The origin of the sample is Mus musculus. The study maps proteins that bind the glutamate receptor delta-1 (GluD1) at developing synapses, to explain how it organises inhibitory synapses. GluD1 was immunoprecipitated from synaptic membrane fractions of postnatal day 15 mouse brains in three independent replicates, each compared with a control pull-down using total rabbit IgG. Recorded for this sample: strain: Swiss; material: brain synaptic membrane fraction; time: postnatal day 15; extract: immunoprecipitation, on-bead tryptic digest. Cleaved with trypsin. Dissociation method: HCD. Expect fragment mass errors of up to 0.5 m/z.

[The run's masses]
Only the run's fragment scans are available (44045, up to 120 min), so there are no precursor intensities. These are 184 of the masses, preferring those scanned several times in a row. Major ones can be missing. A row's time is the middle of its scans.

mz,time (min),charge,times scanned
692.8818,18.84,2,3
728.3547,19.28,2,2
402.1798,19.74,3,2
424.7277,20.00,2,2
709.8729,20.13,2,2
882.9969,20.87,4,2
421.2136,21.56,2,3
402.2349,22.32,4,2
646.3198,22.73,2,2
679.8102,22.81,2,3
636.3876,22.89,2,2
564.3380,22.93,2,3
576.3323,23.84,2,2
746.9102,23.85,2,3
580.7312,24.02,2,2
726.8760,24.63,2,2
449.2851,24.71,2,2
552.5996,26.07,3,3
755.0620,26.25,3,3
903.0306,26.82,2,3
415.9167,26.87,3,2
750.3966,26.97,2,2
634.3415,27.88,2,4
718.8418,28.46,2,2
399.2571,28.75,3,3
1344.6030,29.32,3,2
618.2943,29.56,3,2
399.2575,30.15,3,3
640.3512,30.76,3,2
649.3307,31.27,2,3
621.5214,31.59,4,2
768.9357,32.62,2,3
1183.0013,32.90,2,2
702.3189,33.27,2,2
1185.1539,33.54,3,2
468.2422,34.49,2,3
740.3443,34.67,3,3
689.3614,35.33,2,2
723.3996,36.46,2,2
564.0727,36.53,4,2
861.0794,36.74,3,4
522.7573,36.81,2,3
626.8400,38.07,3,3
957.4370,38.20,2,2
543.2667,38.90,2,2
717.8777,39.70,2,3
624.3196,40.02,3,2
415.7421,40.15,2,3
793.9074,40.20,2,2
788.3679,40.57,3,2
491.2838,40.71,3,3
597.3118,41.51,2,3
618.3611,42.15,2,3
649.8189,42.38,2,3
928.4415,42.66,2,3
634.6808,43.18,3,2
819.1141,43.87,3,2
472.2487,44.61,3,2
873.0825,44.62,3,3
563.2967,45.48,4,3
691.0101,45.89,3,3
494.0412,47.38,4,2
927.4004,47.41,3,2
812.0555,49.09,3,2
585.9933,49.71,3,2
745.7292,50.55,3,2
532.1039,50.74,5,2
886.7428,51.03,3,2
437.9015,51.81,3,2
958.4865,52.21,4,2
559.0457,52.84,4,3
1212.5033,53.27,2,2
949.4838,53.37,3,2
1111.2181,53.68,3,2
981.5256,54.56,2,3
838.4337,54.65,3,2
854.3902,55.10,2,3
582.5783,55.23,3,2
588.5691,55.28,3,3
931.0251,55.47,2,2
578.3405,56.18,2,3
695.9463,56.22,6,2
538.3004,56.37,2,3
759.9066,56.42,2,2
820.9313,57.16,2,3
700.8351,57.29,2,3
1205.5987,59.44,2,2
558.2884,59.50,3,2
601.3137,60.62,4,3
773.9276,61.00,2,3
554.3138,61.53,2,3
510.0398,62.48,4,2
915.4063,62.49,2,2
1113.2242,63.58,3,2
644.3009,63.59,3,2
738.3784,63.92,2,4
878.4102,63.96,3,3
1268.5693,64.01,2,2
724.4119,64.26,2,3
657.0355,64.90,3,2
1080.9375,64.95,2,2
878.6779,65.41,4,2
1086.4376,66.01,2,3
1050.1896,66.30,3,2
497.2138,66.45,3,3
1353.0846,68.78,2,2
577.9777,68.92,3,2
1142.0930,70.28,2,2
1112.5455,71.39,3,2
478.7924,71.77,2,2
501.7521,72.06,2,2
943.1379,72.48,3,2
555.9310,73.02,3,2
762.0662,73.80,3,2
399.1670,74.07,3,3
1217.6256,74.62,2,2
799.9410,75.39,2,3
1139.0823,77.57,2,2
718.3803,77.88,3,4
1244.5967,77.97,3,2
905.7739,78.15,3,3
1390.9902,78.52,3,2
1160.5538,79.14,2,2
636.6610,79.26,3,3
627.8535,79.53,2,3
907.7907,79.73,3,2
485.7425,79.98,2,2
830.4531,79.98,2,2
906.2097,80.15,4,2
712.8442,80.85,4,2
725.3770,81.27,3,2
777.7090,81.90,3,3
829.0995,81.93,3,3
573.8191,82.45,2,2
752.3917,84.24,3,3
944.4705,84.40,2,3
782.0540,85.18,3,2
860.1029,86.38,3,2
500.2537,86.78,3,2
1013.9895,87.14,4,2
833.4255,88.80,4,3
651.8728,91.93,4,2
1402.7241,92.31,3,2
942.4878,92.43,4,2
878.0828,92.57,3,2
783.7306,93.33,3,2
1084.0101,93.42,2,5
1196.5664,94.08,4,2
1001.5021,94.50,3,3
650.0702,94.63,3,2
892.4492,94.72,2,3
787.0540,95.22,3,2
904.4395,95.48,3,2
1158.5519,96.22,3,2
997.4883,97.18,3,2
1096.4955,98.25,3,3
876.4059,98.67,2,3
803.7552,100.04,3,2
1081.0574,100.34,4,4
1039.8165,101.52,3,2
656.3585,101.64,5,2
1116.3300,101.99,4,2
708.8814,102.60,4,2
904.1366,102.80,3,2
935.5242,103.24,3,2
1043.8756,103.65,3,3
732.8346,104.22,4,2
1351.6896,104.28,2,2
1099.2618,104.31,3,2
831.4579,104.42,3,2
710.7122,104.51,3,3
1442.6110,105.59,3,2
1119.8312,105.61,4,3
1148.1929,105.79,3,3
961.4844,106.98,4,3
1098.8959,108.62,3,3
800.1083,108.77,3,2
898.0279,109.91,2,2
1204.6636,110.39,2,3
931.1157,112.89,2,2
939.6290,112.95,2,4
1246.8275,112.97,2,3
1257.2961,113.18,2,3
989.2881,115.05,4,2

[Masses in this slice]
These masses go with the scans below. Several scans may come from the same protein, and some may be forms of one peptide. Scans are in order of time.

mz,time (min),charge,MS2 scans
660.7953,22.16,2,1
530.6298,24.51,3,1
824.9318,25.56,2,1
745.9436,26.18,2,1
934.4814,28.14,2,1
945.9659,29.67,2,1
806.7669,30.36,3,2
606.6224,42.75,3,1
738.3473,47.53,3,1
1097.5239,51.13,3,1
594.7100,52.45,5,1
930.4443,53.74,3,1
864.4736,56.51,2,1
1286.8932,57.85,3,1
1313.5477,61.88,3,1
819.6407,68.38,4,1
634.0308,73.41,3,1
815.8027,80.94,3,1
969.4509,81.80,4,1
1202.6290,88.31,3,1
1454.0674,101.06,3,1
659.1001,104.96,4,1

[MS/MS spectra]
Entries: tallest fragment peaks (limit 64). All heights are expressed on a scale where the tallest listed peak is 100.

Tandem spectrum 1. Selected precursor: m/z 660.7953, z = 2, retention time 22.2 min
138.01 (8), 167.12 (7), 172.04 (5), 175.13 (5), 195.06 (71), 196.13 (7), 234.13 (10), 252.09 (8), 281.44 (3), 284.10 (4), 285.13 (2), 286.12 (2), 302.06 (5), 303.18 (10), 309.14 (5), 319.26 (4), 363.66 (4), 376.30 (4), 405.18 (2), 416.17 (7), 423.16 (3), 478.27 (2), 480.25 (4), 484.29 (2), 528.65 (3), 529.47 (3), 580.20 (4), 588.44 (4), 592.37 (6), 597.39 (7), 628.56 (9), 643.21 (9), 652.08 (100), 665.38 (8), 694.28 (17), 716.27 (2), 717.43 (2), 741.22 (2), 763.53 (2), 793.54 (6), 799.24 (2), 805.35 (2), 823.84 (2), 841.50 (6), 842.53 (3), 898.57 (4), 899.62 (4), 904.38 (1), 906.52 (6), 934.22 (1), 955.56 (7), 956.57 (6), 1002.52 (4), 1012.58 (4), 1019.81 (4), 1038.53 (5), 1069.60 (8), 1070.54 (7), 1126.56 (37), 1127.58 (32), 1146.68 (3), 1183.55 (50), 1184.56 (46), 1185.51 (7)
Match: HGGGGGGFGGGGFGSR
ID confidence: 99%
Runners-up: -
From: Keratin, type II cytoskeletal 2 epidermal (KRT2, P35908, Homo sapiens) (or a close relative), a common contaminant
Identified fragments: y1 175.13; y3 319.26; y6 580.20; y8 694.28; y9 841.50; y10 898.57; y11 955.56; y11(2+) 478.27; y12 1012.58; y13 1069.60; y14 1126.56; y15 1183.55; y15(2+) 592.37; b2 195.06; b3 252.09; b4 309.14; b6 423.16; b7 480.25; b10 741.22; b13 1002.52; b15 1146.68; b3-H2O 234.13; b6-H2O 405.18; a2 167.12; precursor-H2O(2+) 652.08; y9 13C 842.53; y13 13C 1070.54; y14 13C 1127.58; y15 13C 1184.56

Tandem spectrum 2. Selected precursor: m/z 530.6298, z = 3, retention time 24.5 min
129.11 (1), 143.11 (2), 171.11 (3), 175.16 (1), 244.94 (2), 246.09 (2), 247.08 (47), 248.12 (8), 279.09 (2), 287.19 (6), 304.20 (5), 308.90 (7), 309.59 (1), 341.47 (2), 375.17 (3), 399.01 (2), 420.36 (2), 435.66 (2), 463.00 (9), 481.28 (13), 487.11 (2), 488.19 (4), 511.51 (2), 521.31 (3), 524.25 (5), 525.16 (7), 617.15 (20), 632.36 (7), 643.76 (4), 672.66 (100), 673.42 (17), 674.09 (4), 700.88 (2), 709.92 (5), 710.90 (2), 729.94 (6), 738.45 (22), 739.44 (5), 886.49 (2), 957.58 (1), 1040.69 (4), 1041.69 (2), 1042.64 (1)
Match: KFRGKPTEASIEAR
ID confidence: 85%
Runners-up: anything else 15%
From: Protein SDA1 homolog (Sdad1, Q80UZ2)
Identified fragments: y2 246.09; y3 375.17; y4 488.19; y9(2+) 487.11; b5 617.15; b12(2+) 672.66

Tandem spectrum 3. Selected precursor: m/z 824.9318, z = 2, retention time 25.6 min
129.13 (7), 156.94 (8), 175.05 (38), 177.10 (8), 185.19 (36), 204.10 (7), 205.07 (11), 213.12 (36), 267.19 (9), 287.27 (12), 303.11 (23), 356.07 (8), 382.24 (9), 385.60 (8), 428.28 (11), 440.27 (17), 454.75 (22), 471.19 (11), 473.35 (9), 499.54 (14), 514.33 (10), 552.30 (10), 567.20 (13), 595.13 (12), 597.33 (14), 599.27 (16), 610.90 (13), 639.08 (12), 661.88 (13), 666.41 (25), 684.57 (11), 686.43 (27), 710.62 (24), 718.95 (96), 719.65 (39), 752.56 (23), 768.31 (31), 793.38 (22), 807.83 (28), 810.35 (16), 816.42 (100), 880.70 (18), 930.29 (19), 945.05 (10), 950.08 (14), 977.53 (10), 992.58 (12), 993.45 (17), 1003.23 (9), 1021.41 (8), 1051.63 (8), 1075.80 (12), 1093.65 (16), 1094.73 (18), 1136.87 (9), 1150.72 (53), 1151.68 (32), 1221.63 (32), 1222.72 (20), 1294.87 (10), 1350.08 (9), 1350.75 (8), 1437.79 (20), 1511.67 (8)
Match: LVSQAGTGFSFNHKR
ID confidence: 99%
Runners-up: -
From: Large ribosomal subunit protein bL33m (Mrpl33, Q9CQP0)
Identified fragments: y1 175.05; y2 303.11; y3 440.27; y8 992.58; y9 1093.65; y10 1150.72; y11 1221.63; y13(2+) 718.95; y14(2+) 768.31; b2 213.12; b4 428.28; a2 185.19; a5 471.19; y10 13C 1151.68; y11 13C 1222.72

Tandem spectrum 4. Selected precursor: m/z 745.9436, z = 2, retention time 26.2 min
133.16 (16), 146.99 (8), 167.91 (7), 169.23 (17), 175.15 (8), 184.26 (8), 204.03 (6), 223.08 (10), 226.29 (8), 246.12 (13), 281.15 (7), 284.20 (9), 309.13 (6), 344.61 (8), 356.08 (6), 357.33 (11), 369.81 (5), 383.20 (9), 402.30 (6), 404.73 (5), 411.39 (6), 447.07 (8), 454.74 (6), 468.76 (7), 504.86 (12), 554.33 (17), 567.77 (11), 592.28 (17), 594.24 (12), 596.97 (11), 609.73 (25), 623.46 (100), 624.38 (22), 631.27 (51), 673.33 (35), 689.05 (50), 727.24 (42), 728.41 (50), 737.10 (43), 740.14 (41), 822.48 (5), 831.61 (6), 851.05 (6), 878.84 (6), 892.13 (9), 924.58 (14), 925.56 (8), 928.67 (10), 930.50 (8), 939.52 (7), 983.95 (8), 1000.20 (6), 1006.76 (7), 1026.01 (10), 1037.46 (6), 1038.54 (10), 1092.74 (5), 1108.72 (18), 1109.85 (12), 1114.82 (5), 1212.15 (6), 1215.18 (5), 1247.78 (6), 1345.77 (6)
Match: VIQRLQGEIAHVK
ID confidence: 98%
Runners-up: -
From: Keratin, type II cytoskeletal 2 epidermal (KRT2, P35908, Homo sapiens) (or a close relative), a common contaminant
Identified fragments: y1 146.99; y2 246.12; y3 383.20; b6(2+) 369.81; b8 924.58; b10 1108.72; b11(2+) 623.46; b12(2+) 673.33; b5-H2O 592.28; precursor-H2O(2+) 737.10; b8 13C 925.56; b10 13C 1109.85

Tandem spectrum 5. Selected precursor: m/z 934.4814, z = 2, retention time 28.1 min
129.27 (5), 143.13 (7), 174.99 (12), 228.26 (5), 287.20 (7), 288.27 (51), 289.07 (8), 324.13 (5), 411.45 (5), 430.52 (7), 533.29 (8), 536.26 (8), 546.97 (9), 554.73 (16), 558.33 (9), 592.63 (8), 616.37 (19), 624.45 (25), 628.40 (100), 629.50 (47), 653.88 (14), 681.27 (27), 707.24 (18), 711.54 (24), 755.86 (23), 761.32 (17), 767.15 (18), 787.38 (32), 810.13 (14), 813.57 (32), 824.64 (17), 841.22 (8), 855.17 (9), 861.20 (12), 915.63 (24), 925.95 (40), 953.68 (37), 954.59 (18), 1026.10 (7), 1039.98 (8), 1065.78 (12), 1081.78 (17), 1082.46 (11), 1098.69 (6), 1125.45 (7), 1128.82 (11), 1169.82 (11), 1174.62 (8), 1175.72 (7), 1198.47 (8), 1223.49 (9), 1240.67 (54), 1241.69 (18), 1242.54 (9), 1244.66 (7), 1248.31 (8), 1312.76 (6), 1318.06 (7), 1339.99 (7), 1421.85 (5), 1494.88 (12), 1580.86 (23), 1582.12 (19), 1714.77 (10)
Match: LEDHEYKPLDPKDIR
ID confidence: 99%
Runners-up: -
From: Calcium homeostasis endoplasmic reticulum protein (Cherp, Q8CGZ0)
Identified fragments: y2 288.27; y5 628.40; y8 953.68; y9 1081.78; y10 1244.66; y12(2+) 755.86; y13(2+) 813.57; b5 624.45; b6 787.38; b7 915.63; b10 1240.67; b13 1580.86; precursor-H2O(2+) 925.95; y5 13C 629.50; y8 13C 954.59; b10 13C 1241.69

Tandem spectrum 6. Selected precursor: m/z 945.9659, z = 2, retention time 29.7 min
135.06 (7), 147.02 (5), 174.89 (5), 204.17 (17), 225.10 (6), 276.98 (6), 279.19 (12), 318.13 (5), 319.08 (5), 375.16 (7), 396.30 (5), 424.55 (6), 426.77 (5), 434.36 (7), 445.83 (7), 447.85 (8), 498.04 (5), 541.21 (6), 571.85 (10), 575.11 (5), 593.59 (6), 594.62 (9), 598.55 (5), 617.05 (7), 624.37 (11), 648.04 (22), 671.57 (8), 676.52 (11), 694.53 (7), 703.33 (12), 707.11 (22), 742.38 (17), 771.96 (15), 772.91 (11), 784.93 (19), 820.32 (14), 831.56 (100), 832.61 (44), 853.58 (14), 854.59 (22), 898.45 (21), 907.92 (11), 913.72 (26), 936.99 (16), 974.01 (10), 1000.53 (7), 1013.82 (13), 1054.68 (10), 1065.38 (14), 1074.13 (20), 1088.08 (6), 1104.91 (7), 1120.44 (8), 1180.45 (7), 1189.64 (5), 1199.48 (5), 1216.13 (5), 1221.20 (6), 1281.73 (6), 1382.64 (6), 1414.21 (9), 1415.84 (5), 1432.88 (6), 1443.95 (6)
Match: AEMKDTGIQVDRDLDGK
ID confidence: 90%
Runners-up: -
From: Nitric oxide synthase 1 (Nos1, Q9Z0J4)
Identified fragments: y1 147.02; y2 204.17; y6 703.33; b5 575.11; b6 676.52; precursor-H2O(2+) 936.99

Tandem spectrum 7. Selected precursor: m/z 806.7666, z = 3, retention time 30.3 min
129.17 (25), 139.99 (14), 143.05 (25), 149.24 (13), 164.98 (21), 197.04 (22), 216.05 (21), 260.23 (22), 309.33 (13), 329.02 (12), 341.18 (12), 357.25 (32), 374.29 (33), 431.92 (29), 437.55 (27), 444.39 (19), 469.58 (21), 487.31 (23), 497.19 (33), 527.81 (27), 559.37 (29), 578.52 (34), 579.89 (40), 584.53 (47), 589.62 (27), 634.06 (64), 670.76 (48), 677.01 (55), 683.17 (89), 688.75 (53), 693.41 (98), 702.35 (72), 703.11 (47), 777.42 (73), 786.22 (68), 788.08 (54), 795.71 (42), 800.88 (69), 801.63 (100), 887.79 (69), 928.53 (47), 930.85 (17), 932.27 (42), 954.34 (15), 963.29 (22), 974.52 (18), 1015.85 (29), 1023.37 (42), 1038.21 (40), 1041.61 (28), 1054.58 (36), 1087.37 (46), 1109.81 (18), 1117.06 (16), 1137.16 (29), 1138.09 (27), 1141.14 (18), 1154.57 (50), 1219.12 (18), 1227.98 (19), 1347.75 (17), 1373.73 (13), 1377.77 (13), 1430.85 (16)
Match: TGTRENQPAVVHLQGQGSAIQVK
ID confidence: 90%
Runners-up: -
From: Ectodysplasin-A (Eda, O54693)
Identified fragments: y3 374.29; y4 487.31; y9(2+) 444.39; y13(2+) 683.17; b3 260.23; b10 1054.58; b10(2+) 527.81; b18(2+) 930.85; b20(2+) 1023.37; b21(2+) 1087.37; y1-H2O 129.17; y13-NH3 1347.75; b13-H2O(2+) 693.41; y7 or b13(2+) 702.35; b17(2+) or y9 887.79; precursor-H2O(3+) 800.88

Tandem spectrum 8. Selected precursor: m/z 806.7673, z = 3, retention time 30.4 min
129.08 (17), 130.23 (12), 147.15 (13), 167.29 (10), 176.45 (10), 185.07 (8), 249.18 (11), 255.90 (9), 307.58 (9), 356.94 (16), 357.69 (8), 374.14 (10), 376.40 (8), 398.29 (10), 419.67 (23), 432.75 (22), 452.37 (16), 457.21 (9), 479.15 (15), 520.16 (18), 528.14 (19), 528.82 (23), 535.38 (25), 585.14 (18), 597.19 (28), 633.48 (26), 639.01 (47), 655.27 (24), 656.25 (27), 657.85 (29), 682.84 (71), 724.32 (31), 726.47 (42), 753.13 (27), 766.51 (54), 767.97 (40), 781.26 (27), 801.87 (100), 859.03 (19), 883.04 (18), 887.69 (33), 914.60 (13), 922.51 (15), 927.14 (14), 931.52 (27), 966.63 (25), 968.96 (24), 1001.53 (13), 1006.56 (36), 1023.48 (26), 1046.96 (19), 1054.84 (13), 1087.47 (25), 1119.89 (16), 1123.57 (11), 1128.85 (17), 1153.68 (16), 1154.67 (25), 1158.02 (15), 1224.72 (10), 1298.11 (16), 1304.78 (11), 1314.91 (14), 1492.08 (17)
Same precursor as scan 7 and at about the same time. Shared peaks include scan 7's b20(2+), b21(2+), y3 and y13(2+).
Match: TGTRENQPAVVHLQGQGSAIQVK
ID confidence: 90%
Runners-up: -
From: Ectodysplasin-A (Eda, O54693)
Identified fragments: y1 147.15; y3 374.14; y12(2+) 633.48; y13(2+) 682.84; y15(2+) 767.97; b11 1153.68; b14(2+) 766.51; b16(2+) 859.03; b19(2+) 966.63; b20(2+) 1023.48; b21(2+) 1087.47; y1-H2O 129.08; b4-H2O 398.29; b5-NH3 or b10(2+) 528.14; b17(2+) or y9 887.69

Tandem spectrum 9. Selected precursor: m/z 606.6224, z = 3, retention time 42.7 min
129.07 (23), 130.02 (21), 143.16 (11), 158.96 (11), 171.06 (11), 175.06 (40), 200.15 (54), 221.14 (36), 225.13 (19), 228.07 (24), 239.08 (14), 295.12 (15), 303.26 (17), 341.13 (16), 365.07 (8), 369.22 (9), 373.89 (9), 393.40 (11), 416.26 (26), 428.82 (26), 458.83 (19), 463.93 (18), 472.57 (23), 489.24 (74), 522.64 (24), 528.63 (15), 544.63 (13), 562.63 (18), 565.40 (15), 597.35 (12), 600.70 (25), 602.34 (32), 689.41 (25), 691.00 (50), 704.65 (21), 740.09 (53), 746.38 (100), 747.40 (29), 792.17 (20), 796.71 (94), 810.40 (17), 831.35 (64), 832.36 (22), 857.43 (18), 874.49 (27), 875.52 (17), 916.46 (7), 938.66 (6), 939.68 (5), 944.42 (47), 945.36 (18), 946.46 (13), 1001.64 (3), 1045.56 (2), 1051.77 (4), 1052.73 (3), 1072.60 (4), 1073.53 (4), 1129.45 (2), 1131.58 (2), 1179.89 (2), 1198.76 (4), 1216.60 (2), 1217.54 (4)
Match: DSDRNWGLQGSLGEQR
ID confidence: 99%
Runners-up: -
From: a variant or close relative of Pre-mRNA-splicing factor CWC25 homolog (Cwc25, Q9DBF7)
Identified fragments: y2 303.26; y4 489.24; y5 602.34; y6 689.41; y7 746.38; y7(2+) 373.89; y8 874.49; y10(2+) 522.64; b5(2+) 295.12; b7 831.35; b7(2+) 416.26; b8 944.42; b8(2+) 472.57; b9 1072.60; b10 1129.45; b10(2+) 565.40; b11 1216.60; y8-NH3 857.43; y8-H2O(2+) 428.82; b8-H2O(2+) 463.93; a8 916.46; y1 or a2 175.06; precursor-H2O(3+) 600.70; immonium W 158.96; y7 13C 747.40; b7 13C 832.36; y8 13C 875.52; b8 13C 945.36

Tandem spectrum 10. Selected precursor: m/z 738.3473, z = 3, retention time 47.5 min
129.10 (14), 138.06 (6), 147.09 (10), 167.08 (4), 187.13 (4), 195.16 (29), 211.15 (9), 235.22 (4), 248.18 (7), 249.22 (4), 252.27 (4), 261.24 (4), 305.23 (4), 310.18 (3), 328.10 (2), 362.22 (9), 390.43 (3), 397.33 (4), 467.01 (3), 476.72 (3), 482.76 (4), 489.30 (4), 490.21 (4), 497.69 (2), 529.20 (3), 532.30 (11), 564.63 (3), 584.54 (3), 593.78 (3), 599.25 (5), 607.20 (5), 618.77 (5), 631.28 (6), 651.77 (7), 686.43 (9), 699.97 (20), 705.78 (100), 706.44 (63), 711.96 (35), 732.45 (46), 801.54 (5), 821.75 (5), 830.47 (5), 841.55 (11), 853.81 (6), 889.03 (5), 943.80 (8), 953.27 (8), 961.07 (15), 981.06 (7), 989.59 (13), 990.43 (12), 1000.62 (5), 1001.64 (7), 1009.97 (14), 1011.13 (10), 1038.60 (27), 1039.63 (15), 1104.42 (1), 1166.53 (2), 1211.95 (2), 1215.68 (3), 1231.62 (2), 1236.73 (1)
Compared with scan 1, this peptide measures about 892.44 Da heavier. Recurring here: that scan's b2 and b3. Shifted by that mass, divided by the ion's charge: that scan's y15(2+) to 1038.60 (y24(2+) here).
Match: HGGGGGGFGGGGFGSRS(+79.97)LVGLGGTK
ID confidence: 65%
Runners-up: HGGGGGGFGGGGFGS(+79.97)RSLVGLGGTK 25%
The fragments leave the site open.
From: Keratin, type II cytoskeletal 2 epidermal (KRT2, P35908, Homo sapiens) (or a close relative), a common contaminant
Identified fragments, assuming the first: y1 147.09; y2 248.18; y3 305.23; y4 362.22; y6 532.30; y21(2+) 953.27; y23(2+) 1009.97; y24(2+) 1038.60; b2 195.16; b3 252.27; b16(2+) 651.77; b19(2+) 841.55; y1-H2O 129.10; y23-H3PO4(2+) 961.07; y24-H3PO4(2+) 989.59; b17-H3PO4(2+) 686.43; a2 167.08; a8 599.25; precursor-H3PO4(3+) 705.78; precursor-H2O(3+) 732.45

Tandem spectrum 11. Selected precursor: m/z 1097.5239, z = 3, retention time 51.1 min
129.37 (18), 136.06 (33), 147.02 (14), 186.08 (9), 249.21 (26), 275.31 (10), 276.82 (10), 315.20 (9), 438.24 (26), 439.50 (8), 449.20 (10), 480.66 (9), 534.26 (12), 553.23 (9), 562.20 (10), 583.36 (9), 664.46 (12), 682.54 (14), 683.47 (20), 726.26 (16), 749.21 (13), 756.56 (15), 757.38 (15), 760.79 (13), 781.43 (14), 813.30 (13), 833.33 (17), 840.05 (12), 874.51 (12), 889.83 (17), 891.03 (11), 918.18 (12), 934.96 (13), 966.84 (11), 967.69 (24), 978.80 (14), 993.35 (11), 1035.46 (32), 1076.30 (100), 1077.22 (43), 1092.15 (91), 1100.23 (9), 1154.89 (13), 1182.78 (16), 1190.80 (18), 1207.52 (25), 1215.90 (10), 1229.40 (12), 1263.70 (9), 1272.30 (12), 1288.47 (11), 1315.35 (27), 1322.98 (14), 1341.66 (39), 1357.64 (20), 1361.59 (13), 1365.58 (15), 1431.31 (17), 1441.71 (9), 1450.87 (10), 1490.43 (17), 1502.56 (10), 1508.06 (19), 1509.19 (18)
Match: YLDGLTAERTSQNSELNNM(+15.99)QDLVEDYKK
ID confidence: 99%
Runners-up: -
From: Keratin, type II cytoskeletal 2 epidermal (KRT2, P35908, Homo sapiens) (or a close relative), a common contaminant
Identified fragments: y1 147.02; y2 275.31; y3 438.24; y4 553.23; y5 682.54; y6 781.43; y16(2+) 978.80; y23(2+) 1365.58; y26(2+) 1508.06; b4 449.20; b5 562.20; b11 1207.52; b15(2+) 833.33; b16(2+) 889.83; a2 249.21; a5 534.26; immonium Y 136.06

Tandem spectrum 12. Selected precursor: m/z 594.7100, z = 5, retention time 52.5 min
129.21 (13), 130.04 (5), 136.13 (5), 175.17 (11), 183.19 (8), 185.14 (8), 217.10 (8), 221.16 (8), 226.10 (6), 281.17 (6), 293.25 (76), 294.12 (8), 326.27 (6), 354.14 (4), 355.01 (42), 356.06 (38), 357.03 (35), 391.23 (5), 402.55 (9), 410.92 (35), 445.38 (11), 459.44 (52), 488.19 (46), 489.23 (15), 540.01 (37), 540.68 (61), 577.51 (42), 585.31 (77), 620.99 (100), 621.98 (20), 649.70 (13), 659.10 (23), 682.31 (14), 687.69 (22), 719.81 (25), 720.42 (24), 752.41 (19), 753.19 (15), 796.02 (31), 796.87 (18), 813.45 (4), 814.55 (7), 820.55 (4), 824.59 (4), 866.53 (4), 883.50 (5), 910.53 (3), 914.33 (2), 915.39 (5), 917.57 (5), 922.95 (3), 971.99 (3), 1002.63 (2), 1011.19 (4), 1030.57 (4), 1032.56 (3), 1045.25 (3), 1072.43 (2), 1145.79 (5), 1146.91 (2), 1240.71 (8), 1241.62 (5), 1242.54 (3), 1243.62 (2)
Match: LEDHEYKPLDPKDIRLPPPMPPSER
ID confidence: 90%
Runners-up: -
From: Calcium homeostasis endoplasmic reticulum protein (Cherp, Q8CGZ0)
Identified fragments: y1 175.17; y3 391.23; y4 488.19; y5 585.31; y5(2+) 293.25; y7 813.45; y8 910.53; y15(3+) 577.51; y16(2+) 922.95; b7 915.39; b10 1240.71; b10(2+) 620.99; b17(2+) 1030.57; b17(3+) 687.69; b18(3+) 719.81; b19(3+) 752.41; b20(3+) 796.02; immonium Y 136.13; y4 13C 489.23

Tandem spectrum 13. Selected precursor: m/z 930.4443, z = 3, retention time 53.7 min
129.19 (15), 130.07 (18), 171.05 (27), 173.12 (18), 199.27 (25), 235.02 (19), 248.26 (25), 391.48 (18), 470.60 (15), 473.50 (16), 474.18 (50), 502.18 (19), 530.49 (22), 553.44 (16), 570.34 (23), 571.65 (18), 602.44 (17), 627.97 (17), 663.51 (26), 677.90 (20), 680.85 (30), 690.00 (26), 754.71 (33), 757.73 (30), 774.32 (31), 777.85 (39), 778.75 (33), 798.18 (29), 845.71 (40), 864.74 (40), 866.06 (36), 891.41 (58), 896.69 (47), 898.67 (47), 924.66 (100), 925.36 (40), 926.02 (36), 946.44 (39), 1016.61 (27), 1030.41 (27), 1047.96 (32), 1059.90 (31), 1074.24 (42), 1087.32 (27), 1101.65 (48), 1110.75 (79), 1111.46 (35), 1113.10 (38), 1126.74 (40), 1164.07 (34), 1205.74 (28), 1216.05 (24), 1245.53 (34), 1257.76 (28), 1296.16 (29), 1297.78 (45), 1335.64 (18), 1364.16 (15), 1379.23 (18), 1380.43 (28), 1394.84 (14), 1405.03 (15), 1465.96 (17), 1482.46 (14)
Match: TPTGNVWMTHEEMESLTAATKPETK
ID confidence: 99%
Runners-up: -
From: Liprin-alpha-3 (Ppfia3, P60469)
Identified fragments: y2 248.26; y4 474.18; y5 602.44; y7 774.32; y8 845.71; y9 946.44; y10(2+) 530.49; y19(2+) 1110.75; y22(2+) 1245.53; y23(2+) 1296.16; y23(3+) 864.74; y24(3+) 896.69; b2 199.27; b6 570.34; b11(2+) 627.97; b13(2+) 757.73; b15(2+) 866.06; y1-NH3 130.07; y24-H2O(2+) 1335.64; a2 171.05; precursor-H2O(3+) 924.66

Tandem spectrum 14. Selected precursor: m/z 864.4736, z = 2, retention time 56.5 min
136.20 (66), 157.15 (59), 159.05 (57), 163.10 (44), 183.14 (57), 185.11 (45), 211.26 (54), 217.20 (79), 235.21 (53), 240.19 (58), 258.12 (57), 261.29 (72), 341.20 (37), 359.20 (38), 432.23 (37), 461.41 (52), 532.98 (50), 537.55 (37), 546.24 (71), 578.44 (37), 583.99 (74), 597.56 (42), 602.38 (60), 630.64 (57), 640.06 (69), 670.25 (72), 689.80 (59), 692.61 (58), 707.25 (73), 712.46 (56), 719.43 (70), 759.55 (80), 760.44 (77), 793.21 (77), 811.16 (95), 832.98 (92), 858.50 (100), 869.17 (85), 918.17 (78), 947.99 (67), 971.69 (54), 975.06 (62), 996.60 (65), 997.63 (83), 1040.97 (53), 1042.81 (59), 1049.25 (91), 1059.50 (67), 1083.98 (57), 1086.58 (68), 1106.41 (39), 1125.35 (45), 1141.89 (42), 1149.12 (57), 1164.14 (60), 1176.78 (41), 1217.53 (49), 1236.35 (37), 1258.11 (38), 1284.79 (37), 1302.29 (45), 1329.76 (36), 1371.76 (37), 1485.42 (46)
Match: VASVSQNAIVSAAGNIAR
ID confidence: 90%
Runners-up: -
From: Nuclear pore complex protein Nup155 (Nup155, Q99P88)
Identified fragments: y3 359.20; y8 759.55; y9 858.50; y10 971.69; y11 1042.81; y13 1284.79; y14 1371.76; b3 258.12; y1-H2O 157.15; y3-H2O 341.20; b3-H2O 240.19

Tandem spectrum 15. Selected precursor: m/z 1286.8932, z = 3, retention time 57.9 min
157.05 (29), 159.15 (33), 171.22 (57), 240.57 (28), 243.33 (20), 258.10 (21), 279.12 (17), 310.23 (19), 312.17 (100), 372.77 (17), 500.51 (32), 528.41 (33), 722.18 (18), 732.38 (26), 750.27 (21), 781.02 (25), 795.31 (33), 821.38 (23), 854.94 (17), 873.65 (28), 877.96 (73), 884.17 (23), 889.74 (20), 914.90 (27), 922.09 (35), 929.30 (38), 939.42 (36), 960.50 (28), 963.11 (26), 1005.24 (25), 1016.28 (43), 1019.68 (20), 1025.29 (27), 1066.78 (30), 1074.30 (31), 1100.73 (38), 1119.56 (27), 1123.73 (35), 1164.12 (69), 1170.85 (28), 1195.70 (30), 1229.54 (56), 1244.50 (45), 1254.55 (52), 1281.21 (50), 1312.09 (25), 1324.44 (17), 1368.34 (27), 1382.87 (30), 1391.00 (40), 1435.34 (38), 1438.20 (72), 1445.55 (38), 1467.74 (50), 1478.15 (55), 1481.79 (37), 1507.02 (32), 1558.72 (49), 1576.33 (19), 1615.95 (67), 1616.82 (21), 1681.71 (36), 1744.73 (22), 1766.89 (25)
Match: VSALEEDMDDVESSEEEEEEDEKLERVPSPDHR
ID confidence: 90%
Runners-up: -
From: Pre-mRNA-splicing factor 38A (Prpf38a, Q4FK66)
Identified fragments: y2 312.17; y12(2+) 732.38; y24(2+) 1435.34; y27(2+) 1615.95; y29(2+) 1744.73; b3 258.10; b5 500.51; b7(2+) 372.77; b27(2+) 1576.33; a2 159.15; y1-H2O or y2(2+) 157.05; precursor-H2O(3+) 1281.21

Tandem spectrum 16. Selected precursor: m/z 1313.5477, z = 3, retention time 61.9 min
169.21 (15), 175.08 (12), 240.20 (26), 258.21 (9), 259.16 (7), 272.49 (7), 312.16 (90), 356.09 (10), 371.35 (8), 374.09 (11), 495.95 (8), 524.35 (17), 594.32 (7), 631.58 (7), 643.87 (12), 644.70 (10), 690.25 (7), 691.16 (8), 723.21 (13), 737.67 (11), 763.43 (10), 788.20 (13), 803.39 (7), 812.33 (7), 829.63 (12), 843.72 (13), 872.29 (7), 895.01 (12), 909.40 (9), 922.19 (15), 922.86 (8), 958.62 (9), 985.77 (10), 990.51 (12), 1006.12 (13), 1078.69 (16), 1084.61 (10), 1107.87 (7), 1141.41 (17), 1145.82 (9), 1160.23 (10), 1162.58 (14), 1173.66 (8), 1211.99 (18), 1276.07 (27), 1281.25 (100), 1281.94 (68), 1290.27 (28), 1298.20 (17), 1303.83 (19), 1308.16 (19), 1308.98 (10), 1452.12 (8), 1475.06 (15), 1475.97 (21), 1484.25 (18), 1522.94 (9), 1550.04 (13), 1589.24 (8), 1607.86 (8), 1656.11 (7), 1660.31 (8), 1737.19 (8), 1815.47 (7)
Relative to scan 15, the neutral mass is about 79.96 Da heavier. The peaks in common include that scan's b3 and y2. Moved by the same mass, divided by the ion's charge: that scan's y24(2+) to 1475.06, y27(2+) to 1656.11.
Match: VSALEEDMDDVESSEEEEEEDEKLERVPS(+79.97)PDHR
ID confidence: 90%
Runners-up: -
From: Pre-mRNA-splicing factor 38A (Prpf38a, Q4FK66)
Identified fragments: y1 175.08; y2 312.16; y4 524.35; y5 691.16; y6 788.20; y13(2+) 829.63; y15(2+) 958.62; y21(2+) 1303.83; y24(2+) 1475.06; y27(2+) 1656.11; b3 258.21; b4 371.35; b9 990.51; b9(2+) 495.95; y6-H3PO4 690.25; y10-H3PO4(2+) 594.32; y12-H3PO4(2+) 723.21; y15-H3PO4(2+) 909.40; y17-H2O(2+) 1078.69; y26-H2O(2+) 1589.24; b2-H2O 169.21; b3-H2O 240.20; precursor-H3PO4(3+) 1281.25

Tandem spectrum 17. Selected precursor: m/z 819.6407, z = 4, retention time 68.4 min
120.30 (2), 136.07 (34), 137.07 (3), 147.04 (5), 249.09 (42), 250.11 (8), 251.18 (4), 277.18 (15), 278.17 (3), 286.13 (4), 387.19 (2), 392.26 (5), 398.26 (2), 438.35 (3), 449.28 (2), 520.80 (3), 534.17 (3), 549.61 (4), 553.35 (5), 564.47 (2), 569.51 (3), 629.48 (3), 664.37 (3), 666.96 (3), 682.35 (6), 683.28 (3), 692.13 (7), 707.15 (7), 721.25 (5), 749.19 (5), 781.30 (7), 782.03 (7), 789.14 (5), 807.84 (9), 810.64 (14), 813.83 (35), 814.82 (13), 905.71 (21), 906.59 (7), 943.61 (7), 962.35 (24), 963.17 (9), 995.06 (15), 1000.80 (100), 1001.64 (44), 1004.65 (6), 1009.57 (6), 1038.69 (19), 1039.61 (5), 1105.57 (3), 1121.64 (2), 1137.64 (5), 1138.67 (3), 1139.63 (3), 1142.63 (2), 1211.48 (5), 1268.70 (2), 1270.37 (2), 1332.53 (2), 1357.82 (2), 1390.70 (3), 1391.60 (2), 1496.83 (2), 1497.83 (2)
Match: YLDGLTAERTSQNSELNN(+0.98)MQDLVEDYKK
ID confidence: 35%
Runners-up: YLDGLTAERTSQNSELN(+0.98)NMQDLVEDYKK 30%; YLDGLTAERTSQN(+0.98)SELNNMQDLVEDYKK 15%; YLDGLTAERTSQ(+0.98)NSELNNMQDLVEDYKK 10%
The fragments leave the site open.
From: Keratin, type II cytoskeletal 2 epidermal (KRT2, P35908, Homo sapiens) (or a close relative), a common contaminant
Identified fragments, assuming the first: y1 147.04; y3 438.35; y4 553.35; y5 682.35; y6 781.30; y8 1009.57; y9 1137.64; y9(2+) 569.51; y10 1268.70; y12 1497.83; y23(2+) 1357.82; y26(3+) 1000.80; b2 277.18; b3 392.26; b4 449.28; b18(2+) 1004.65; y5-H2O 664.37; a2 249.09; y23(3+) or y15-NH3(2+) 905.71; immonium Y 136.07; y5 13C 683.28; y9 13C 1138.67

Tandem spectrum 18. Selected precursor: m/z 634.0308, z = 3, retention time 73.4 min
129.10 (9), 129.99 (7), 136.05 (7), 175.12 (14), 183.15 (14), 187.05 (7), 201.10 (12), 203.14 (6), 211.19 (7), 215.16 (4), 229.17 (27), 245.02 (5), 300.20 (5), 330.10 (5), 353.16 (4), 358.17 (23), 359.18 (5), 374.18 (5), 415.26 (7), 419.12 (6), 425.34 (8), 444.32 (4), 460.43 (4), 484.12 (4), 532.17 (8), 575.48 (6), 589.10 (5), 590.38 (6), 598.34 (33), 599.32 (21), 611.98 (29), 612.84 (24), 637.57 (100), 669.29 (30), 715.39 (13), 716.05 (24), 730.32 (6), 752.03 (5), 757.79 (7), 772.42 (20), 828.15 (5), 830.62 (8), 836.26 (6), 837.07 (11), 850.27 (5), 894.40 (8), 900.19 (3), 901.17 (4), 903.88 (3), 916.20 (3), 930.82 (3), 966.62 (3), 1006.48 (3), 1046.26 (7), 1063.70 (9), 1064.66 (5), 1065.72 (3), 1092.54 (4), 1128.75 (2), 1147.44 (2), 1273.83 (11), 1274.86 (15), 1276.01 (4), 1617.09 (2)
Match: LDELGVPLYAVVKEQVK
ID confidence: 99%
Runners-up: -
From: Peroxiredoxin-like 2A (Prxl2a, Q9CYH2)
Identified fragments: y3 374.18; y7(2+) 415.26; y9 1063.70; y10(2+) 589.10; y11 1273.83; y11(2+) 637.57; y13(2+) 715.39; y14(2+) 772.42; b2 229.17; b3 358.17; y1-H2O 129.10; b2-H2O 211.19; a2 201.10; immonium Y 136.05; b3 13C 359.18; y9 13C 1064.66

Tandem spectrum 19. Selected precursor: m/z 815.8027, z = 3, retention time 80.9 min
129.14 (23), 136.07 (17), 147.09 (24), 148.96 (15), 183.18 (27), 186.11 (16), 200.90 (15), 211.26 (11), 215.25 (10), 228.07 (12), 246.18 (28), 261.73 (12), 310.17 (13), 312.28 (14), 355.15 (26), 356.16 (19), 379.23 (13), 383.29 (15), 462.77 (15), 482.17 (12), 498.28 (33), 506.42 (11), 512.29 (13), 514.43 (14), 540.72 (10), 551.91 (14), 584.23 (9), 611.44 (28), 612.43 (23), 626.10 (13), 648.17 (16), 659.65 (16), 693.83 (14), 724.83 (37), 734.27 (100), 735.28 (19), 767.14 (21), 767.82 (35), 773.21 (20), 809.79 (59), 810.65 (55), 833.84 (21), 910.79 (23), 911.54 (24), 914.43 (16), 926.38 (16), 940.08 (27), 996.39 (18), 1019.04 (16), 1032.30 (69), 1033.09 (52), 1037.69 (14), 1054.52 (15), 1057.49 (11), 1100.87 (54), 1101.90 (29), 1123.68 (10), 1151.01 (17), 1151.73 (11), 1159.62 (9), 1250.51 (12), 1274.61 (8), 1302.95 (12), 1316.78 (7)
Relative to scan 4, the neutral mass is about 954.51 Da heavier. Shared peaks include that scan's y1, y2 and y3. Moved by the same mass, divided by the ion's charge: that scan's b11(2+) to 1100.87 (b19(2+) here).
Match: IEISELNRVIQRLQGEIAHVK
ID confidence: 99%
Runners-up: -
From: Keratin, type II cytoskeletal 2 epidermal (KRT2, P35908, Homo sapiens) (or a close relative), a common contaminant
Identified fragments: y1 147.09; y2 246.18; y3 383.29; b9 1054.52; b16(2+) 940.08; b18(2+) 1032.30; b19(2+) 1100.87; b19(3+) 734.27; y1-H2O 129.14; a2 215.25; y2-H2O or y4(2+) 228.07; b10(2+) or b15(3+) 584.23; precursor-H2O(3+) 809.79

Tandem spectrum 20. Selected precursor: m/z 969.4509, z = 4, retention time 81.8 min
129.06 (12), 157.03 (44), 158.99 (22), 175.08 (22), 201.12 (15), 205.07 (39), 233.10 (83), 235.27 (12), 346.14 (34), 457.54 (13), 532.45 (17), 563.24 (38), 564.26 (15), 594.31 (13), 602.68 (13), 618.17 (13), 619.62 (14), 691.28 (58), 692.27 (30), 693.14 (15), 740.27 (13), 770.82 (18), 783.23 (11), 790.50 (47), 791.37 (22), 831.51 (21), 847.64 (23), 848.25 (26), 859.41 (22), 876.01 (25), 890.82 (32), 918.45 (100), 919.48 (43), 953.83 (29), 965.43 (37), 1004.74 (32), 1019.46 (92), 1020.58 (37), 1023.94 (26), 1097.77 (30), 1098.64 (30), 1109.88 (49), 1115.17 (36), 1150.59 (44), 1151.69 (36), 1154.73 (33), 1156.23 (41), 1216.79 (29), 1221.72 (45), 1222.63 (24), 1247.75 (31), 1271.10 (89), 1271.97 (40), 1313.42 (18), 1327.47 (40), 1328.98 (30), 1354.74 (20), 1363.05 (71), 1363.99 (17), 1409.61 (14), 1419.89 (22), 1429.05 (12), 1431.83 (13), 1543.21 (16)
Match: TMIGEPMN(+0.98)FVHLTHIGSGEMGAGDGLAMTGAVQEQMR
ID confidence: 55%
Runners-up: TMIGEPMNFVHLTHIGSGEMGAGDGLAMTGAVQEQMR isolated at M+1 15%; anything else 30%
The 1 Da shift has two readings: isotope or deamidation.
From: CDC42 small effector protein 1 (Cdc42se1, Q8BHL7), if the peptide is right
Identified fragments, assuming the first: y1 175.08; y4 563.24; y5 691.28; y8 918.45; y9 1019.46; y10 1150.59; y11 1221.72; y20(2+) 1004.74; y32(3+) 1115.17; b2 233.10; b3 346.14; b25(2+) 1271.10; b26(2+) 1327.47; b27(2+) 1363.05; b28(2+) 1429.05; b31(2+) 1543.21; y1-H2O 157.03; b28-H2O(2+) 1419.89; a2 205.07; y6 or b23(3+) 790.50; y4 13C 564.26; y5 13C 692.27; y8 13C 919.48; y9 13C 1020.58; y10 13C 1151.69; y11 13C 1222.63

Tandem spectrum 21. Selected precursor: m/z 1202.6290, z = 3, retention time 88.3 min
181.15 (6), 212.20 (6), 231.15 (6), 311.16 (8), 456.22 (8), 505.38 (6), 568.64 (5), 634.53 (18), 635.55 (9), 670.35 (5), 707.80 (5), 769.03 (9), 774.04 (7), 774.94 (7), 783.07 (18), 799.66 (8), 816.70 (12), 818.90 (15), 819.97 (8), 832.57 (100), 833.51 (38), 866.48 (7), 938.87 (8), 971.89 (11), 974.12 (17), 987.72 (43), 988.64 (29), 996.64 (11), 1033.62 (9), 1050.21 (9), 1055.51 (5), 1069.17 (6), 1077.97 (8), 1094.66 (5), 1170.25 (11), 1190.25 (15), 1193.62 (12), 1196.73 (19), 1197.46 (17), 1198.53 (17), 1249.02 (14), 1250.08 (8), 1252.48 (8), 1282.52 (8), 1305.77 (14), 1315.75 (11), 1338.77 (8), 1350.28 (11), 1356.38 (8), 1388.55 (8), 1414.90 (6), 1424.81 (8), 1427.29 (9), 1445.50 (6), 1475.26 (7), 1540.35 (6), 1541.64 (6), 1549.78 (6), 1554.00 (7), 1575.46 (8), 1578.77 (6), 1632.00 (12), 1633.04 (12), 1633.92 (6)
Match: RQGPPHINHDDPSLVPN(+0.98)VPYFDLPAGLMAPLVK
ID confidence: 55%
Runners-up: RQGPPHINHDDPSLVPNVPYFDLPAGLMAPLVK isolated at M+1 5%; RQGPPHIN(+0.98)HDDPSLVPNVPYFDLPAGLMAPLVK 5%; anything else 35%
From: Calcium homeostasis endoplasmic reticulum protein (Cherp, Q8CGZ0), if the peptide is right
Identified fragments, assuming the first: y4 456.22; y10 996.64; y15 1632.00; y15(2+) 816.70; y18(2+) 971.89; y20(2+) 1077.97; y22(2+) 1170.25; b11(2+) 634.53; b14(2+) 783.07; b15(2+) 832.57; b17(2+) 938.87; b18(2+) 987.72; b22(2+) 1249.02; b23(2+) 1305.77; b28(2+) 1540.35; y20-H2O(2+) 1069.17; y29-H2O(2+) or b29(2+) 1575.46; precursor-H2O(3+) 1196.73

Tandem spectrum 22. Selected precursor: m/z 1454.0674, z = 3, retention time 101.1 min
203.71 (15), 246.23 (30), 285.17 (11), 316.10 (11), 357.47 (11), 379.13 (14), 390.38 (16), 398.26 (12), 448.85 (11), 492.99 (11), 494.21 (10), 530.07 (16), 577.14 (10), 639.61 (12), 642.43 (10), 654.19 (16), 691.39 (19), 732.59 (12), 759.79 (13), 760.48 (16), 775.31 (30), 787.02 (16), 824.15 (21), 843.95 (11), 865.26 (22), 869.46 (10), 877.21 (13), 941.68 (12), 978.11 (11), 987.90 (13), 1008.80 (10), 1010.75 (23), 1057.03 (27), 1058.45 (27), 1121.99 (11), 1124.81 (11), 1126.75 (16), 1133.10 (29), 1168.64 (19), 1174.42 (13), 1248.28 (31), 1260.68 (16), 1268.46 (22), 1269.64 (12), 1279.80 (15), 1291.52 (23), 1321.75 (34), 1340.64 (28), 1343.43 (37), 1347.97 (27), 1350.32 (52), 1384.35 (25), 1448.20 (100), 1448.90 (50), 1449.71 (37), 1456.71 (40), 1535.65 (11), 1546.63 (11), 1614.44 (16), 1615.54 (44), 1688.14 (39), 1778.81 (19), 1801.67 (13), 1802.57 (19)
Match: VLYDAEISQIHQSVTDTNVILSMDN(+0.98)SRNLDLDSIIAEVK
ID confidence: 35%
Runners-up: VLYDAEISQIHQSVTDTNVILSMDNSRN(+0.98)LDLDSIIAEVK 20%; VLYDAEISQIHQSVTDTN(+0.98)VILSMDNSRNLDLDSIIAEVK 15%; VLYDAEISQIHQ(+0.98)SVTDTNVILSMDNSRNLDLDSIIAEVK 10%; anything else 20%
The fragments leave the site open.
From: Keratin, type II cytoskeletal 2 epidermal (KRT2, P35908, Homo sapiens) (or a close relative), a common contaminant, if the peptide is right
Identified fragments, assuming the first: y2 246.23; y14(2+) 787.02; y15 1688.14; y28(2+) 1546.63; y32(2+) 1778.81; b6 691.39; b23(2+) 1279.80; b32(2+) 1801.67; a13 1456.71; precursor-H2O(3+) 1448.20

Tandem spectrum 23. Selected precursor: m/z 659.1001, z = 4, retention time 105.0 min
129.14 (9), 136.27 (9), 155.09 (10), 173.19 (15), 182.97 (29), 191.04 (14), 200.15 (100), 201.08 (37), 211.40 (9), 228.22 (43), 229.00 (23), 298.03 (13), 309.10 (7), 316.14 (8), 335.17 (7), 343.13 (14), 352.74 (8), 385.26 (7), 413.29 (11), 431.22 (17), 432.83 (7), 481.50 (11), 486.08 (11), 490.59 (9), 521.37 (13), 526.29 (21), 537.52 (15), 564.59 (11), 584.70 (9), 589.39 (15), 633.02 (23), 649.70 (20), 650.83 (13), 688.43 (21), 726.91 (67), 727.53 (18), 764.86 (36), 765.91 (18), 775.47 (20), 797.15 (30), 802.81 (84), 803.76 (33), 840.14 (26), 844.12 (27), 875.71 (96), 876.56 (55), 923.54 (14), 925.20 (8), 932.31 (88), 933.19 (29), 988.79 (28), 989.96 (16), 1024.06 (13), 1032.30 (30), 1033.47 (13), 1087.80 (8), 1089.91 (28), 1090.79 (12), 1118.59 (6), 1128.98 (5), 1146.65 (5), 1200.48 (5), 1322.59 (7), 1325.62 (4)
Match: NLDLDSIIAEVKAQYEEIAQRSK
ID confidence: 99%
Runners-up: -
From: Keratin, type II cytoskeletal 2 epidermal (KRT2, P35908, Homo sapiens) (or a close relative), a common contaminant
Identified fragments: y5 589.39; y11 1322.59; y13(2+) 775.47; y14(2+) 840.14; y15(2+) 875.71; y16(2+) 932.31; y17(2+) 988.79; y18(2+) 1032.30; y18(3+) 688.43; y19(2+) 1089.91; y19(3+) 726.91; y20(3+) 764.86; y21(3+) 802.81; b2 228.22; b3 343.13; b21(2+) 1200.48; y1-H2O 129.14; a2 200.15; immonium Y 136.27

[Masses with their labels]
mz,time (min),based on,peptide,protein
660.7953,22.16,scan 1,HGGGGGGFGGGGFGSR,"KRT2 of Homo sapiens (or a close relative), a contaminant"
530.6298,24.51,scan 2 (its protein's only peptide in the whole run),KFRGKPTEASIEAR,Sdad1 (rests on one peptide)
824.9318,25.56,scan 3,LVSQAGTGFSFNHKR,Mrpl33
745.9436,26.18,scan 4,VIQRLQGEIAHVK,"KRT2 of Homo sapiens (or a close relative), a contaminant"
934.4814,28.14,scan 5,LEDHEYKPLDPKDIR,Cherp
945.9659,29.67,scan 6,AEMKDTGIQVDRDLDGK,Nos1
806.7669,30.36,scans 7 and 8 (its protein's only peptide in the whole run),TGTRENQPAVVHLQGQGSAIQVK,Eda (rests on one peptide)
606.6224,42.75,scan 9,DSDRNWGLQGSLGEQR,a variant or close relative of Cwc25
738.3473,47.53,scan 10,HGGGGGGFGGGGFGSRS(+79.97)LVGLGGTK (site uncertain),"KRT2 of Homo sapiens (or a close relative), a contaminant"
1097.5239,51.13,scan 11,YLDGLTAERTSQNSELNNM(+15.99)QDLVEDYKK,"KRT2 of Homo sapiens (or a close relative), a contaminant"
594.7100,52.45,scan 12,LEDHEYKPLDPKDIRLPPPMPPSER,Cherp
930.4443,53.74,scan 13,TPTGNVWMTHEEMESLTAATKPETK,Ppfia3
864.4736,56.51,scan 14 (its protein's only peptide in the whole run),VASVSQNAIVSAAGNIAR,Nup155 (rests on one peptide)
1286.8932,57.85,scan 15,VSALEEDMDDVESSEEEEEEDEKLERVPSPDHR,Prpf38a
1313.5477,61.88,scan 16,VSALEEDMDDVESSEEEEEEDEKLERVPS(+79.97)PDHR,Prpf38a
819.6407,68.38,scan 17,YLDGLTAERTSQNSELNN(+0.98)MQDLVEDYKK (site uncertain),"KRT2 of Homo sapiens (or a close relative), a contaminant"
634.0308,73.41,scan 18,LDELGVPLYAVVKEQVK,Prxl2a
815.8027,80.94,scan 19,IEISELNRVIQRLQGEIAHVK,"KRT2 of Homo sapiens (or a close relative), a contaminant"
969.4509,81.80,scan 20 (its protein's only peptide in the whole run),TMIGEPMN(+0.98)FVHLTHIGSGEMGAGDGLAMTGAVQEQMR (uncertain),"Cdc42se1, if the peptide is right (rests on one peptide)"
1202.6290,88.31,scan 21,RQGPPHINHDDPSLVPN(+0.98)VPYFDLPAGLMAPLVK (uncertain),"Cherp, if the peptide is right"
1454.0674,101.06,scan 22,VLYDAEISQIHQSVTDTNVILSMDN(+0.98)SRNLDLDSIIAEVK (only a guess),"KRT2 of Homo sapiens (or a close relative), a contaminant, if the peptide is right"
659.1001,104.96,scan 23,NLDLDSIIAEVKAQYEEIAQRSK,"KRT2 of Homo sapiens (or a close relative), a contaminant"

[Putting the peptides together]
- Scans 1, 4, 10, 11, 17, 19 and 23: 6 peptides of Keratin, type II cytoskeletal 2 epidermal (KRT2, P35908, Homo sapiens), a common contaminant. These scans cover residues 46-70, 239-266, 342-364 and 394-414 of its 639 residues. Scan 22 may belong here too.
- Scans 5 and 12: 2 peptides of Calcium homeostasis endoplasmic reticulum protein (Cherp, Q8CGZ0). These scans cover residues 670-694 of its 936 residues. Scan 21 may belong here too.